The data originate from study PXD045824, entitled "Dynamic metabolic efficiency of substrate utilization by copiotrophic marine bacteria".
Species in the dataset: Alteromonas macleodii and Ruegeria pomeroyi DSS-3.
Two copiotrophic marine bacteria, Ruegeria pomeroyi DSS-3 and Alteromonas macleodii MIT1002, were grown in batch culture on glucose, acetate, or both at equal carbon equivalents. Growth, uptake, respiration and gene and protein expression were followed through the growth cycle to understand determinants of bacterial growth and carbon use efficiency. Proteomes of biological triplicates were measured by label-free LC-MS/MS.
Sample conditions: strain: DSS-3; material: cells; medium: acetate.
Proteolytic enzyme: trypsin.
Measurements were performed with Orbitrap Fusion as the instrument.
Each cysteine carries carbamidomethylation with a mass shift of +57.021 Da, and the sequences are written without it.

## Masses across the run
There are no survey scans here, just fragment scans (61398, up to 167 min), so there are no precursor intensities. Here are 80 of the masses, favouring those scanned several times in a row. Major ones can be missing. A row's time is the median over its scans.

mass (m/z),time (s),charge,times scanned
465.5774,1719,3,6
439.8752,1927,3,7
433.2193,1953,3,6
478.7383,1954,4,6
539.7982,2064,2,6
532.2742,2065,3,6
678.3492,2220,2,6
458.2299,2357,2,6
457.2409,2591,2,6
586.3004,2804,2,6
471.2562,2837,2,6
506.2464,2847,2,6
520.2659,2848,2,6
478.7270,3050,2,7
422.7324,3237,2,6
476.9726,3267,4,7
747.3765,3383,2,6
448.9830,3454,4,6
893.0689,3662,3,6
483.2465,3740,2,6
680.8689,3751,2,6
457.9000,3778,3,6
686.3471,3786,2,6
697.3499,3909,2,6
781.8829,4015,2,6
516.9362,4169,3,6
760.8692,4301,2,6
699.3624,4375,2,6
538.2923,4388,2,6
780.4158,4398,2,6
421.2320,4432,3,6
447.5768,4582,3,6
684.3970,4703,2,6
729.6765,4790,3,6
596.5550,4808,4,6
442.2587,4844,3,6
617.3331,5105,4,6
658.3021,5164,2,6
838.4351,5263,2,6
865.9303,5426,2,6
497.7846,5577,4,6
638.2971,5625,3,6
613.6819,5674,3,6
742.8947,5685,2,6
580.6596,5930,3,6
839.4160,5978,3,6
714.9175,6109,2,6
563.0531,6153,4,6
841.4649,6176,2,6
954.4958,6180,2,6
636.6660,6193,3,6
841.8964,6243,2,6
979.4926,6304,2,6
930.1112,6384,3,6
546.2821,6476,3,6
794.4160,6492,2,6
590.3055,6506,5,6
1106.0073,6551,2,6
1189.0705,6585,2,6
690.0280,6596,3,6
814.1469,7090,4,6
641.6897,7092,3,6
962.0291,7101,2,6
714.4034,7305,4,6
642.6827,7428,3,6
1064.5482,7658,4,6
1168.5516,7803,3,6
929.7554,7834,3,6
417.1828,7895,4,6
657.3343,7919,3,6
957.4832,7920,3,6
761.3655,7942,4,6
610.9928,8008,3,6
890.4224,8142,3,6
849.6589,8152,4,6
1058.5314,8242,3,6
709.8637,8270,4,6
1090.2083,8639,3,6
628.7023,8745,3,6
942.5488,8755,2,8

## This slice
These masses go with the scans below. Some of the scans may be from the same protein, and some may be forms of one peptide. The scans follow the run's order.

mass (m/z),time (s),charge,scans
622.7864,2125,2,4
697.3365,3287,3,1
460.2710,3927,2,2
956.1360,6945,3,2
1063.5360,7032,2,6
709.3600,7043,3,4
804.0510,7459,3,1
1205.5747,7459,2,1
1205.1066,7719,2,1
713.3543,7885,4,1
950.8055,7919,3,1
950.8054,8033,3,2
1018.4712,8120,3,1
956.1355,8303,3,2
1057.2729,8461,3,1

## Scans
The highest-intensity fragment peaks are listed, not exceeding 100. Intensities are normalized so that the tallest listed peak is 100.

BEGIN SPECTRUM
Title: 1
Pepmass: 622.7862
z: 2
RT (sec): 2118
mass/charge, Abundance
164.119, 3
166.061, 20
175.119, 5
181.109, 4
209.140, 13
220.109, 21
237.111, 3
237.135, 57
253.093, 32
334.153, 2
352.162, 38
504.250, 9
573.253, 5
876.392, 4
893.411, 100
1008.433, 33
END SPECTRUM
Matches:
- VHDPYENTNR	99%
Protein: VacJ lipoprotein, putative (SPO3727, Q5LM37)
What each peak is: y(1) 175.119, y(4) 504.250, y(7) 893.411, y(8) 1008.433, y(9)++ 573.253, b(2) 237.135, b(3) 352.162, y(7)-NH3 876.392, b(3)-H2O 334.153, a(2) 209.140, internal-HD 253.093

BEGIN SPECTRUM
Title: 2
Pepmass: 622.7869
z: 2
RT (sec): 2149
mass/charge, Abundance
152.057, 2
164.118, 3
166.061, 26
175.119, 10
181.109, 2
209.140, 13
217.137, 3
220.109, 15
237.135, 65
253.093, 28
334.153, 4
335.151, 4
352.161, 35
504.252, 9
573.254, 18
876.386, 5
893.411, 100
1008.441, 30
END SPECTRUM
The same precursor as scan 1. Recurring here: scan 1's b(2), b(3), y(1), y(4), y(7), y(8) and y(9)++.
Matches:
- VHDPYENTNR	99%
Protein: VacJ lipoprotein, putative (SPO3727, Q5LM37)
What each peak is: y(1) 175.119, y(4) 504.252, y(7) 893.411, y(8) 1008.441, y(9)++ 573.254, b(2) 237.135, b(3) 352.161, y(7)-NH3 876.386, b(3)-H2O 334.153, a(2) 209.140, internal-HD 253.093

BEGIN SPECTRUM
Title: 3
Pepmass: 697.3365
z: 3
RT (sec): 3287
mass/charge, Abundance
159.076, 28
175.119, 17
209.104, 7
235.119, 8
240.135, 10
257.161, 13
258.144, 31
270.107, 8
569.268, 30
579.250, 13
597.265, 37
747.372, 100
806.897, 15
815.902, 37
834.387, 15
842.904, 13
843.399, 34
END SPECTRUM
Matches:
- TGETAHPGYDRPTSITMQK	60%
- something else	40%
Protein: Acetyltransferase, GNAT family (SPO3551, Q5LML2), if the peptide is right
What each peak is: y(13)++ 747.372, y(14)++ 815.902, b(2) 159.076, b(6) 597.265, b(16)++ 842.904, y(2)-H2O 257.161, y(2)-NH3 258.144, y(14)-H2O++ 806.897, b(3)-H2O 270.107, b(6)-H2O 579.250, b(16)-NH3++ 834.387, a(6) 569.268, internal-AH 209.104, internal-HP 235.119

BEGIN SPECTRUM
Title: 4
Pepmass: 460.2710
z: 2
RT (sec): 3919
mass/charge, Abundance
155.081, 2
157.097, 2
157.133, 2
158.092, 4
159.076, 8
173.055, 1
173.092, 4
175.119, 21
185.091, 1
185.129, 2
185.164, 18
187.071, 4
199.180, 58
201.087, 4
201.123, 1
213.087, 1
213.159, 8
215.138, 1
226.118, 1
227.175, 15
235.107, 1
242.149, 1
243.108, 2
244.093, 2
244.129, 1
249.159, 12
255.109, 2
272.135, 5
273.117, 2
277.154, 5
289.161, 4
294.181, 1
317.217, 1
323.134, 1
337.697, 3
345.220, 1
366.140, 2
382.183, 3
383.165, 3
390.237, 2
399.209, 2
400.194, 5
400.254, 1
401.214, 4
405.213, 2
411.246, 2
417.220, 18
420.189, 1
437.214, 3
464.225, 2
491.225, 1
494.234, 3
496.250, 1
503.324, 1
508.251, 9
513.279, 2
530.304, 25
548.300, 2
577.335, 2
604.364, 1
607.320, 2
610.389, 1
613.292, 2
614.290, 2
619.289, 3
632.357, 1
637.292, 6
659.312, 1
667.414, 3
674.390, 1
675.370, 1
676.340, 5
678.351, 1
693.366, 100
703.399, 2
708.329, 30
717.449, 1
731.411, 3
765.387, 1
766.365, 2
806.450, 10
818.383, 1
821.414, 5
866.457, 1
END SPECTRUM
Matches:
- LIYLQNR	99%
Protein: VacJ lipoprotein, putative (SPO3727, Q5LM37)
What each peak is: y(1) 175.119, y(2) 289.161, y(3) 417.220, y(4) 530.304, y(5) 693.366, y(6) 806.450, b(2) 227.175, b(3) 390.237, b(4) 503.324, y(1)-NH3 158.092, y(2)-NH3 272.135, y(3)-H2O 399.209, y(3)-NH3 400.194, y(4)-NH3 513.279, y(5)-NH3 676.340, a(2) 199.180, internal-LQ 242.149, internal-QN 243.108, internal-IY-CO 249.159, internal-IY 277.154, internal-YLQ 405.213

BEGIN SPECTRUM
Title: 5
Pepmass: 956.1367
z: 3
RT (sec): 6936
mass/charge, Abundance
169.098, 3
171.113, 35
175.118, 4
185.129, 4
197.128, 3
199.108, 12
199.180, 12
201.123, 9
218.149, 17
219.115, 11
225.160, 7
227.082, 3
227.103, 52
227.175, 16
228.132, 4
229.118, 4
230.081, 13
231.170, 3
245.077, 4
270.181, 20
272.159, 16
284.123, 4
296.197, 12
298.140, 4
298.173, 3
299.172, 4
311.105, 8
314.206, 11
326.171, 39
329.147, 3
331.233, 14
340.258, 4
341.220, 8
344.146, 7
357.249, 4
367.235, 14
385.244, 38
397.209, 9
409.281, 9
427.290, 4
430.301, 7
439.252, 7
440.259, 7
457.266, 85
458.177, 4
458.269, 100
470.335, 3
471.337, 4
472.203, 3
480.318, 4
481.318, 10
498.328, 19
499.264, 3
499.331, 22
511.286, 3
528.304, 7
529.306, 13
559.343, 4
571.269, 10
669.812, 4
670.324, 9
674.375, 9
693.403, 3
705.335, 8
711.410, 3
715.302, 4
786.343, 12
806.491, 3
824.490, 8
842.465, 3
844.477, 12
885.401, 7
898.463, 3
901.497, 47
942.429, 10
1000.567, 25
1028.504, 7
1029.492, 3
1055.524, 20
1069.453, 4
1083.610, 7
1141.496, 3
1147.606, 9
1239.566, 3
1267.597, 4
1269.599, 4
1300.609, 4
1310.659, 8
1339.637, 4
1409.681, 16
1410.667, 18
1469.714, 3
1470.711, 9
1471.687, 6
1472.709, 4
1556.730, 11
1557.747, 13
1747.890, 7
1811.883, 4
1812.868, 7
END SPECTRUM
Matches:
- AVVAGEYDHLPEGAFYM[+15.9949]VGGIDEVIAK	99%
Protein: ATP synthase subunit beta (atpD, Q5LNP1)
What each peak is: y(2) 218.149, y(3) 331.233, y(4) 430.301, y(5) 559.343, y(6) 674.375, y(8) 844.477, y(9) 901.497, y(10) 1000.567, y(11) 1147.606, y(12) 1310.659, y(17) 1811.883, b(2) 171.113, b(3) 270.181, b(4) 341.220, b(9) 942.429, b(10) 1055.524, b(13)++ 669.812, b(14) 1409.681, b(14)++ 705.335, b(15) 1556.730, y(2)-NH3 201.123, y(3)-NH3 314.206, y(11)-CH4SO 1083.610, y(17)-CH4SO 1747.890, y(25)-H2O++ 1339.637, internal-VAG 228.132, internal-PEG 284.123, internal-DEV 344.146, internal-LPEG 397.209, internal-FYM[+15.9949] 458.177, b(15) isotope 1557.747

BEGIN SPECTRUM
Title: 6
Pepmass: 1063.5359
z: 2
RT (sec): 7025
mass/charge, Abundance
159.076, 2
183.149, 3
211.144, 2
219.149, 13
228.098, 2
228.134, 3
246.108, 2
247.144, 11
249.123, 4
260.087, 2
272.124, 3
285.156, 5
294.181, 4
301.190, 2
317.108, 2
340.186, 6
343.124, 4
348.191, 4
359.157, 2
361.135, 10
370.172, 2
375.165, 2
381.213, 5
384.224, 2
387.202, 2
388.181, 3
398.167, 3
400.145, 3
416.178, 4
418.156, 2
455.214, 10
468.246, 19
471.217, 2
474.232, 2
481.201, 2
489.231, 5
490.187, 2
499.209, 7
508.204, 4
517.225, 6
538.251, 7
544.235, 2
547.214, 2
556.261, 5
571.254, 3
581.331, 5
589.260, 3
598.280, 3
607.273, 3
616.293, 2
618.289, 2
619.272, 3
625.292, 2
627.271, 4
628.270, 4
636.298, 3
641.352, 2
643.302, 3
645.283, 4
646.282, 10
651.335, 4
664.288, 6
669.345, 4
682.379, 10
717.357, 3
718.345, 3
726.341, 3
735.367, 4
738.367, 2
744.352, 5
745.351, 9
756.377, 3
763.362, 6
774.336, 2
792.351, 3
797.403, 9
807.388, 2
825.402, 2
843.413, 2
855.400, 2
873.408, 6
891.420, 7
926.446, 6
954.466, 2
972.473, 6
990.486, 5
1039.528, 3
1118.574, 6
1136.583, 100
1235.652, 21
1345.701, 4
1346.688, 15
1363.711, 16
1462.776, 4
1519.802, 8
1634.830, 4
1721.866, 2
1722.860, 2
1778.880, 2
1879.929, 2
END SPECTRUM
Matches:
- VFTGSDGVQVPLEDTISSFK	99%
Protein: ATP synthase subunit beta (atpD, Q5LNP1)
What each peak is: y(2) 294.181, y(3) 381.213, y(4) 468.246, y(5) 581.331, y(6) 682.379, y(7) 797.403, y(8) 926.446, y(9) 1039.528, y(10) 1136.583, y(11) 1235.652, y(12) 1363.711, y(13) 1462.776, y(14) 1519.802, y(15) 1634.830, y(16) 1721.866, y(17) 1778.880, y(18) 1879.929, b(2) 247.144, b(3) 348.191, b(6) 607.273, b(7) 664.288, b(8) 763.362, b(9) 891.420, b(10) 990.486, y(10)-H2O 1118.574, y(12)-H2O 1345.701, y(12)-NH3 1346.688, b(4)-H2O 387.202, b(5)-H2O 474.232, b(6)-H2O 589.260, b(7)-H2O 646.282, b(8)-H2O 745.351, b(9)-H2O 873.408, b(10)-H2O 972.473, a(2) 219.149, a(7) 636.298, a(8) 735.367, internal-TG 159.076, internal-PL-CO 183.149, internal-PL 211.144, internal-TGS-H2O 228.098, internal-VQ 228.134, internal-TGS 246.108, internal-FT 249.123, internal-GSD 260.087, internal-DGV 272.124, internal-GVQ 285.156, internal-GSDG 317.108, internal-PLE 340.186, internal-SDGV 359.157, internal-TGSD 361.135, internal-GVQV 384.224, internal-PLED 455.214, internal-PLEDT 556.261, internal-PLEDTI 669.345, y(16) isotope 1722.860

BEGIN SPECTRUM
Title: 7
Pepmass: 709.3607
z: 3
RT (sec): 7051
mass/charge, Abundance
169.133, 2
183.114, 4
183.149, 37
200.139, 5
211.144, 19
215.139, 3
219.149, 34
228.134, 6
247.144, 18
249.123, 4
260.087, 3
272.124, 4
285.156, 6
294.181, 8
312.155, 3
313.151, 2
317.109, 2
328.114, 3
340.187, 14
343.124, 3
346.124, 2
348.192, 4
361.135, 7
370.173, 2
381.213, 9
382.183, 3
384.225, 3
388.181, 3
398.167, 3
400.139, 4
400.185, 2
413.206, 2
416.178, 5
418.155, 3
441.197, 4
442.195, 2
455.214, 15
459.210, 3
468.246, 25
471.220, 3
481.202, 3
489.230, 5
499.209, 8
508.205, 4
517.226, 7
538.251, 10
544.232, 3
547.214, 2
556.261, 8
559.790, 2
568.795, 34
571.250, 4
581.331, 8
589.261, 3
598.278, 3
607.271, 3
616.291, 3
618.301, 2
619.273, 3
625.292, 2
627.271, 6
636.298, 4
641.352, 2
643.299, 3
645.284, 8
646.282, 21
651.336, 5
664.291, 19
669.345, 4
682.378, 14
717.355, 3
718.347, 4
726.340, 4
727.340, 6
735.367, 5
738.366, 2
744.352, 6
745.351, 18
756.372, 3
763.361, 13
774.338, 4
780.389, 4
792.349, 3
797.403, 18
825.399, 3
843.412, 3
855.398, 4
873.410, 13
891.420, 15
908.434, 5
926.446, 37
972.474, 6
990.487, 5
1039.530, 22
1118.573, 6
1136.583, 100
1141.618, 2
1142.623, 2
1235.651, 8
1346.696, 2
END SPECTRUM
Same neutral mass as scan 6, at another charge and at about the same time. The peaks in common include that scan's y(4), y(5), y(6), y(7), y(8), y(9), y(10) and y(11).
Matches:
- VFTGSDGVQVPLEDTISSFK	99%
Protein: ATP synthase subunit beta (atpD, Q5LNP1)
What each peak is: y(2) 294.181, y(3) 381.213, y(4) 468.246, y(5) 581.331, y(6) 682.378, y(7) 797.403, y(8) 926.446, y(9) 1039.530, y(10) 1136.583, y(10)++ 568.795, y(11) 1235.651, b(2) 247.144, b(3) 348.192, b(6) 607.271, b(7) 664.291, b(8) 763.361, b(9) 891.420, b(10) 990.487, y(8)-H2O 908.434, y(8)-NH3++ 455.214, y(10)-H2O 1118.573, y(10)-H2O++ 559.790, b(6)-H2O 589.261, b(7)-H2O 646.282, b(8)-H2O 745.351, b(9)-H2O 873.410, b(10)-H2O 972.474, a(2) 219.149, a(7) 636.298, a(8) 735.367, internal-PL-CO 183.149, internal-VQ-CO 200.139, internal-PL 211.144, internal-TI 215.139, internal-VQ 228.134, internal-FT 249.123, internal-GSD 260.087, internal-DGV 272.124, internal-GVQ 285.156, internal-GSDG 317.109, internal-EDT-H2O 328.114, internal-PLE 340.187, internal-EDT 346.124, internal-TGSD 361.135, internal-GVQV 384.225, internal-DGVQ 400.185, internal-LEDT 459.210, internal-PLEDT 556.261, internal-PLEDTI 669.345

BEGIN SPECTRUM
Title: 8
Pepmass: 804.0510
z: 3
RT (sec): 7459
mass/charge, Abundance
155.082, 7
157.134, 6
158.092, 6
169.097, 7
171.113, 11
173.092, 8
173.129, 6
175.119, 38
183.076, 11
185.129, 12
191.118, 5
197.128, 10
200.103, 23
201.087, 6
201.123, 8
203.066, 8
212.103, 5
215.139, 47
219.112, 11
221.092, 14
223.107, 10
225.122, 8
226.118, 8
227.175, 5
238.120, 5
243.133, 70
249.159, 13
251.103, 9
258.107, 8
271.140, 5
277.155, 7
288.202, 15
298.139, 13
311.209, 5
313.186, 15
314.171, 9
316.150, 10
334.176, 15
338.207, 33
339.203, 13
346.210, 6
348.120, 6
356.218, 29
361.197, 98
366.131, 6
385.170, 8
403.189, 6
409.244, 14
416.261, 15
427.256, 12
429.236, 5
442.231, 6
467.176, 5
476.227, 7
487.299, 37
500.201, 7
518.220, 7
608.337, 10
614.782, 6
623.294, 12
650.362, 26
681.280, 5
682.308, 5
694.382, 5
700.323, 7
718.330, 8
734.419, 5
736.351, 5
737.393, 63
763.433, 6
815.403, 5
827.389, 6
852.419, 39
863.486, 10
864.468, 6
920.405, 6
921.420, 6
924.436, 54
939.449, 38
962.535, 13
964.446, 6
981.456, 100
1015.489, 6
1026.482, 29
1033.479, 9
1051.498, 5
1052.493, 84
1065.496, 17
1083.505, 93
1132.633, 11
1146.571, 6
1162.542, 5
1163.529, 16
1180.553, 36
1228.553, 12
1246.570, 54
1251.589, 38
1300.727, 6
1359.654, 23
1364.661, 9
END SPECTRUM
Matches:
- GLYSDTVDSILYGSSDSYAQLR	99%
Protein: VacJ lipoprotein, putative (SPO3727, Q5LM37)
What each peak is: y(1) 175.119, y(2) 288.202, y(3) 416.261, y(4) 487.299, y(5) 650.362, y(6) 737.393, y(7) 852.419, y(8) 939.449, y(9) 1026.482, y(10) 1083.505, y(11) 1246.570, y(12) 1359.654, b(2) 171.113, b(3) 334.176, b(7) 736.351, b(10) 1051.498, y(1)-NH3 158.092, y(10)-H2O 1065.496, y(11)-H2O 1228.553, y(11)-H2O++ 614.782, b(5)-H2O 518.220, b(9)-H2O 920.405, b(10)-H2O 1033.479, b(11)-H2O 1146.571, internal-DTV-H2O 298.139, internal-AQL 313.186, internal-DTV 316.150, internal-YSD-H2O 348.120, internal-YSD 366.131, internal-DSIL 429.236, internal-YSDT 467.176
Probable second peptide in the scan: ELLAQAGPGFFDWR (2+), giving b(2) 243.133, b(3) 356.218, y(2) 361.197, b(4) 427.256, y(3) 476.227, y(4) 623.294, y(7) 924.436, y(8) 981.456, y(9) 1052.493, y(10) 1180.553, y(11) 1251.589

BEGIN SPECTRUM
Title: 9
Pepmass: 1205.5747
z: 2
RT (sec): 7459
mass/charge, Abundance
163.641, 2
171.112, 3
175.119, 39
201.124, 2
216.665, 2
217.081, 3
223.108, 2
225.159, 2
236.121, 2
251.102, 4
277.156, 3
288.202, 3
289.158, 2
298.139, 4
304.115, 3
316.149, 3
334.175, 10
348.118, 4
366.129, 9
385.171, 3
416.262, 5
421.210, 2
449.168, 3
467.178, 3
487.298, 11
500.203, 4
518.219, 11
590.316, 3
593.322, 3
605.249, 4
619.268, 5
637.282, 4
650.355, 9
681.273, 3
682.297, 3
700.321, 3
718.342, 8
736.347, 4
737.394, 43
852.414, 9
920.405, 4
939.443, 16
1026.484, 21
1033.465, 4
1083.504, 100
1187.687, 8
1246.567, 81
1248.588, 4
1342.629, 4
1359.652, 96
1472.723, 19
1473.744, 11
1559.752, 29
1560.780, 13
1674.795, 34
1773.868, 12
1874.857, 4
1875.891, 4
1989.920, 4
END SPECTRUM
The same neutral mass as scan 8, in a different charge state and at about the same time. Recurring here: scan 8's y(5), y(6), y(7), y(8), y(9), y(10), y(11) and y(12).
Matches:
- GLYSDTVDSILYGSSDSYAQLR	99%
Protein: VacJ lipoprotein, putative (SPO3727, Q5LM37)
What each peak is: y(1) 175.119, y(2) 288.202, y(3) 416.262, y(4) 487.298, y(5) 650.355, y(6) 737.394, y(7) 852.414, y(8) 939.443, y(9) 1026.484, y(10) 1083.504, y(11) 1246.567, y(12) 1359.652, y(13) 1472.723, y(14) 1559.752, y(15) 1674.795, y(16) 1773.868, y(18) 1989.920, b(2) 171.112, b(3) 334.175, b(4) 421.210, b(6) 637.282, b(7) 736.347, y(12)-NH3 1342.629, b(5)-H2O 518.219, b(6)-H2O 619.268, b(7)-H2O 718.342, b(9)-H2O 920.405, b(10)-H2O 1033.465, internal-TV 201.124, internal-DT 217.081, internal-YS-CO 223.108, internal-YS 251.102, internal-LY 277.156, internal-DTV-H2O 298.139, internal-SDT 304.115, internal-DTV 316.149, internal-YSD-H2O 348.118, internal-YSD 366.129, internal-YSDT 467.178

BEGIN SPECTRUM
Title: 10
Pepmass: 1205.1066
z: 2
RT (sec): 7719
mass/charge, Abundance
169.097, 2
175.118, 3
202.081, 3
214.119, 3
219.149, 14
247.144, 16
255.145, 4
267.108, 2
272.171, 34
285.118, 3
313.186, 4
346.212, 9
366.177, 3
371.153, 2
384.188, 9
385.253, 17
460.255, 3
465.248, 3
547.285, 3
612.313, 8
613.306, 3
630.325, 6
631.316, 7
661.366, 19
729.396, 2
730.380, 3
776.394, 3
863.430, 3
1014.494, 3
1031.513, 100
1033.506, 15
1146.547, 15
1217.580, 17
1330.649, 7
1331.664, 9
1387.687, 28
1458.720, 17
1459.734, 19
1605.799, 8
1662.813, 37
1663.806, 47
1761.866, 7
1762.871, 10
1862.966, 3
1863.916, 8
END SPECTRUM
Matches:
- FVVNSTVGFAGLADPASDFEIPR	99%
Protein: VacJ lipoprotein, putative (SPO3727, Q5LM37)
What each peak is: y(1) 175.118, y(2) 272.171, y(3) 385.253, y(5) 661.366, y(6) 776.394, y(7) 863.430, y(9) 1031.513, y(10) 1146.547, y(11) 1217.580, y(12) 1330.649, y(13) 1387.687, y(14) 1458.720, y(15) 1605.799, y(16) 1662.813, y(17) 1761.866, b(2) 247.144, b(3) 346.212, b(4) 460.255, b(5) 547.285, y(2)-NH3 255.145, y(9)-NH3 1014.494, b(6)-H2O 630.325, b(6)-NH3 631.316, b(7)-H2O 729.396, b(7)-NH3 730.380, a(2) 219.149, internal-PA 169.097, internal-NS 202.081, internal-VN 214.119, internal-VVN 313.186, internal-DPAS 371.153, y(12) isotope 1331.664, y(14) isotope 1459.734, y(16) isotope 1663.806, y(17) isotope 1762.871

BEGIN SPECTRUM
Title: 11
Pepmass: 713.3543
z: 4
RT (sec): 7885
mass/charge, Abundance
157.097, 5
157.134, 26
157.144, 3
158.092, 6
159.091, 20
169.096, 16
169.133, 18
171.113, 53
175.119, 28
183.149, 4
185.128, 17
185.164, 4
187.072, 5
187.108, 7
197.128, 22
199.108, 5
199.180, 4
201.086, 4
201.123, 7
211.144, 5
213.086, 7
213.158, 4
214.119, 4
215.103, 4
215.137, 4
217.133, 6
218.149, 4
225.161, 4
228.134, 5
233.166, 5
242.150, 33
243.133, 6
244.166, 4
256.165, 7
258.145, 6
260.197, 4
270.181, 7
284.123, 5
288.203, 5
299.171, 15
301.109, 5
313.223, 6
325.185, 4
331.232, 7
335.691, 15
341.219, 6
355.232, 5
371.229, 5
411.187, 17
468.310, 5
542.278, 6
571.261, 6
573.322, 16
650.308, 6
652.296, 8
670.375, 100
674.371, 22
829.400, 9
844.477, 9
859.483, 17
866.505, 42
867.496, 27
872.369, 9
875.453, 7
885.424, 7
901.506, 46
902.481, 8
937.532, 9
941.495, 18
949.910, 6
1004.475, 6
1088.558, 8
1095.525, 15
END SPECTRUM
Against scan 5, the neutral mass is about 16.00 Da lighter. Shared peaks include scan 5's b(2), b(3), b(4), y(2), y(3), y(6), y(8) and y(9).
Matches:
- AVVAGEYDHLPEGAFYMVGGIDEVIAK	90%
Protein: ATP synthase subunit beta (atpD, Q5LNP1)
What each peak is: y(2) 218.149, y(3) 331.232, y(6) 674.371, y(8) 844.477, y(9) 901.506, b(2) 171.113, b(3) 270.181, b(4) 341.219, y(2)-NH3 201.123, y(3)-H2O 313.223

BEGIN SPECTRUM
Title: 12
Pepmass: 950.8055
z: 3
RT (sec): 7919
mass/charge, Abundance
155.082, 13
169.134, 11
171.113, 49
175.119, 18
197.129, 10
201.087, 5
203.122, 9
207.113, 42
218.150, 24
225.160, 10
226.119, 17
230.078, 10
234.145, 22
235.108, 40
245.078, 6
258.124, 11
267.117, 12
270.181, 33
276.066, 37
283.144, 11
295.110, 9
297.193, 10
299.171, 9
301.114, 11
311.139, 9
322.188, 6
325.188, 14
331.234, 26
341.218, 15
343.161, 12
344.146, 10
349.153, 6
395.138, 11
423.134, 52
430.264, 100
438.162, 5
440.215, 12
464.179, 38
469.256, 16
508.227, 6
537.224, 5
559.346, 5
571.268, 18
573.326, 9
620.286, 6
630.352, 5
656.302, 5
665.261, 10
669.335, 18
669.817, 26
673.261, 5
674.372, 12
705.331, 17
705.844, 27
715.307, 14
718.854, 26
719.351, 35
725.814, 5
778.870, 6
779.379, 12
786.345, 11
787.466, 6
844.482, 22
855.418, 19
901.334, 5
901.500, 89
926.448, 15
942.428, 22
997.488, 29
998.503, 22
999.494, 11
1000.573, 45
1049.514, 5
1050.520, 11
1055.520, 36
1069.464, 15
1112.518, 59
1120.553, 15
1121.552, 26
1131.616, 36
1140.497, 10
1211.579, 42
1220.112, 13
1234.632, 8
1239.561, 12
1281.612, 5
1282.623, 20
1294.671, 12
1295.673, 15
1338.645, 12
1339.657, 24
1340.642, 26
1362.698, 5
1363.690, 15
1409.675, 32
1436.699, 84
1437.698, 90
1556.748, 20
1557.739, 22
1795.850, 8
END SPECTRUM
Same neutral mass as scan 11, at another charge. Recurring here: that scan's b(2), b(3), b(4), y(2), y(3), y(6), y(8) and y(9).
Matches:
- AVVAGEYDHLPEGAFYMVGGIDEVIAK	99%
Protein: ATP synthase subunit beta (atpD, Q5LNP1)
What each peak is: y(2) 218.150, y(3) 331.234, y(5) 559.346, y(6) 674.372, y(7) 787.466, y(8) 844.482, y(9) 901.500, y(10) 1000.573, y(11) 1131.616, y(12) 1294.671, y(25)++ 1340.642, b(2) 171.113, b(3) 270.181, b(4) 341.218, b(9) 942.428, b(10) 1055.520, b(12) 1281.612, b(13) 1338.645, b(13)++ 669.817, b(14) 1409.675, b(14)++ 705.331, b(15) 1556.748, b(15)++ 778.870, y(24)-NH3++ 1282.623, internal-GGID 343.161, internal-DEV 344.146, y(12) isotope 1295.673, b(15) isotope 1557.739
Probable second peptide in the scan: YANDPGAVDAAWAEFFR (2+), giving y(1) 175.119, b(2) 235.108, y(2) 322.188, b(3) 349.153, b(4) 464.179, y(3) 469.256, y(5) 669.335, y(6) 855.418, y(7) 926.448, y(8) 997.488, y(9) 1112.518, y(10) 1211.579, y(13) 1436.699

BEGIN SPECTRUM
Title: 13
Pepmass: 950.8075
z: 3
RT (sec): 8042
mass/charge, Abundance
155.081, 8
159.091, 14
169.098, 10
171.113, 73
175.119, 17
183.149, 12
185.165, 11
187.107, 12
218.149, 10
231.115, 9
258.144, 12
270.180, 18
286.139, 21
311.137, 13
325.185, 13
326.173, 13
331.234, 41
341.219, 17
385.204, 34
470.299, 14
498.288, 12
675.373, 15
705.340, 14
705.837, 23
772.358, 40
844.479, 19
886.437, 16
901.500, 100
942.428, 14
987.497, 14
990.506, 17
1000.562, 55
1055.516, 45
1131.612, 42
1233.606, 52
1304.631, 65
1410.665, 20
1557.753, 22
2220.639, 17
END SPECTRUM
Same precursor as scan 12, but 2 min later. The peaks in common include scan 12's b(10), b(14)++, y(2), y(3), y(8), y(9), y(10) and y(11).
Matches:
- AVVAGEYDHLPEGAFYMVGGIDEVIAK	90%
Protein: ATP synthase subunit beta (atpD, Q5LNP1)
What each peak is: y(2) 218.149, y(3) 331.234, y(8) 844.479, y(9) 901.500, y(10) 1000.562, y(11) 1131.612, b(2) 171.113, b(3) 270.180, b(4) 341.219, b(9) 942.428, b(10) 1055.516, b(14)++ 705.340, internal-MV 231.115, internal-GID 286.139, internal-FY 311.137, b(14)++ isotope 705.837

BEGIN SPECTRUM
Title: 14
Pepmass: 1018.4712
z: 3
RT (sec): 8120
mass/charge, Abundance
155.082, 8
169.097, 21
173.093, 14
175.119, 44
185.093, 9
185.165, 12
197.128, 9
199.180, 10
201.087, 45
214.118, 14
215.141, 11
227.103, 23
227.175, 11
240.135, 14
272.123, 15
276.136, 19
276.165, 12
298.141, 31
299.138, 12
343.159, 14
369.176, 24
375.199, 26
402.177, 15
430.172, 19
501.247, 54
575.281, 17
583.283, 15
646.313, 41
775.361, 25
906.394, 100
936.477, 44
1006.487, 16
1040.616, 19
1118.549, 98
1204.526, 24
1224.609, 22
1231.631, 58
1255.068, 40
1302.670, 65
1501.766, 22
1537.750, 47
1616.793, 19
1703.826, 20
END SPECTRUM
Matches: no confident match

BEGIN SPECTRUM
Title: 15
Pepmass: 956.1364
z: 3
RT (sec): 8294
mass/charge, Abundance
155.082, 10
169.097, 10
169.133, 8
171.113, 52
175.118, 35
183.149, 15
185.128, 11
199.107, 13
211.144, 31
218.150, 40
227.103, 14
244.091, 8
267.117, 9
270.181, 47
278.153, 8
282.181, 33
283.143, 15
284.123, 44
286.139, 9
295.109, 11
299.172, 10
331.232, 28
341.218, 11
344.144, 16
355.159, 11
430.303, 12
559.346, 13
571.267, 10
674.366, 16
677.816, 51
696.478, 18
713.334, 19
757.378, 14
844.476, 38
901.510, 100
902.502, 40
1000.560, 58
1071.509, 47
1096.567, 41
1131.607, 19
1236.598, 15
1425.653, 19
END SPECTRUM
The same precursor as scan 5, but 23 min later. A modification may sit on another residue here, which would move the fragments between the two sites. Recurring here: that scan's b(4), y(2), y(3), y(4), y(5), y(6), y(8) and y(10).
Matches:
- AVVAGEYDH[+15.9949]LPEGAFYMVGGIDEVIAK	98%
Protein: ATP synthase subunit beta (atpD, Q5LNP1)
What each peak is: y(2) 218.150, y(3) 331.232, y(4) 430.303, y(5) 559.346, y(6) 674.366, y(8) 844.476, y(10) 1000.560, y(11) 1131.607, b(2) 171.113, b(3) 270.181, b(4) 341.218, b(10) 1071.509, b(13)++ 677.816, b(14) 1425.653, b(14)++ 713.334, internal-LP-CO 183.149, internal-IA 185.128, internal-PE-CO 199.107, internal-LP 211.144, internal-PE 227.103, internal-YM-CO 267.117, internal-PEG 284.123, internal-GID 286.139, internal-YM 295.109, internal-DEV 344.144, internal-PEGA 355.159

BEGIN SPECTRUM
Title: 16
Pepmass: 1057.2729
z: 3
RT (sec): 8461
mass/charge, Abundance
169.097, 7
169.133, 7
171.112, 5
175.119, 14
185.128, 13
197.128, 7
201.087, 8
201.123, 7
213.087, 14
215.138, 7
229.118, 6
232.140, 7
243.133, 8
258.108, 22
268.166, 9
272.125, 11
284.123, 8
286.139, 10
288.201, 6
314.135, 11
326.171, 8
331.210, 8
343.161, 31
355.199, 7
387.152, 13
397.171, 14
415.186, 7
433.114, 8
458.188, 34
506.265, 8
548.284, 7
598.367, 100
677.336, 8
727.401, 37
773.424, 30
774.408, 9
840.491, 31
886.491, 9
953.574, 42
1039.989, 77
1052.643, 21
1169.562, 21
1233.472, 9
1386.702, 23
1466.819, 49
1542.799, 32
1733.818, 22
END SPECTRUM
Matches:
- LSLPVGTLITGPAILEQPDTTVLIEPGLVGR	90%
Protein: Hydantoin utilization protein A (hyuA, Q5LTE2)
What each peak is: y(1) 175.119, y(2) 232.140, y(3) 331.210, y(6) 598.367, y(7) 727.401, y(8) 840.491, y(9) 953.574, y(14) 1466.819, b(2) 201.123, b(11) 1052.643, y(7)-H2O++ 355.199, internal-PGL 268.166, internal-EPG 284.123, internal-PDT 314.135
Probable second peptide in the scan: DAAEAIGVEIEELPAVIDMK (2+), giving b(3) 258.108, b(4) 387.152, b(5) 458.188, y(4) 506.265, y(7) 773.424, y(14) 1542.799

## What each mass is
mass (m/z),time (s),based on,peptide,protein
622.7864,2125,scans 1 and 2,VHDPYENTNR,"VacJ lipoprotein, putative (Q5LM37)"
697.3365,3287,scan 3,TGETAHPGYDRPTSITMQK (uncertain),"Acetyltransferase, GNAT family (Q5LML2), if the peptide is right"
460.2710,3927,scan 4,LIYLQNR,"VacJ lipoprotein, putative (Q5LM37)"
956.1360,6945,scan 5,AVVAGEYDHLPEGAFYM[+15.9949]VGGIDEVIAK,atpD
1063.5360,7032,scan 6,VFTGSDGVQVPLEDTISSFK,atpD
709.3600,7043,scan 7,VFTGSDGVQVPLEDTISSFK,atpD
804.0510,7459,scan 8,GLYSDTVDSILYGSSDSYAQLR,"VacJ lipoprotein, putative (Q5LM37)"
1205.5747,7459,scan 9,GLYSDTVDSILYGSSDSYAQLR,"VacJ lipoprotein, putative (Q5LM37)"
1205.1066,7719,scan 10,FVVNSTVGFAGLADPASDFEIPR,"VacJ lipoprotein, putative (Q5LM37)"
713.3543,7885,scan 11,AVVAGEYDHLPEGAFYMVGGIDEVIAK,atpD
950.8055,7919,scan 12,AVVAGEYDHLPEGAFYMVGGIDEVIAK,atpD
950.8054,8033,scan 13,AVVAGEYDHLPEGAFYMVGGIDEVIAK,atpD
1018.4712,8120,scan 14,unknown,-
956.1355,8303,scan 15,AVVAGEYDH[+15.9949]LPEGAFYMVGGIDEVIAK,atpD
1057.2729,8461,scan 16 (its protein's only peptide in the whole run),LSLPVGTLITGPAILEQPDTTVLIEPGLVGR,hyuA (rests on one peptide)

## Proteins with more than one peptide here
- Scans 1, 2, 4, 8, 9 and 10: 4 peptides of VacJ lipoprotein, putative (SPO3727, Q5LM37). These scans cover residues 36-45, 110-132 and 202-230 of its 268 residues.
- Scans 5, 6, 7, 11, 12, 13 and 15: 2 peptides of ATP synthase subunit beta (atpD, Q5LNP1). These scans cover residues 419-465 of its 474 residues.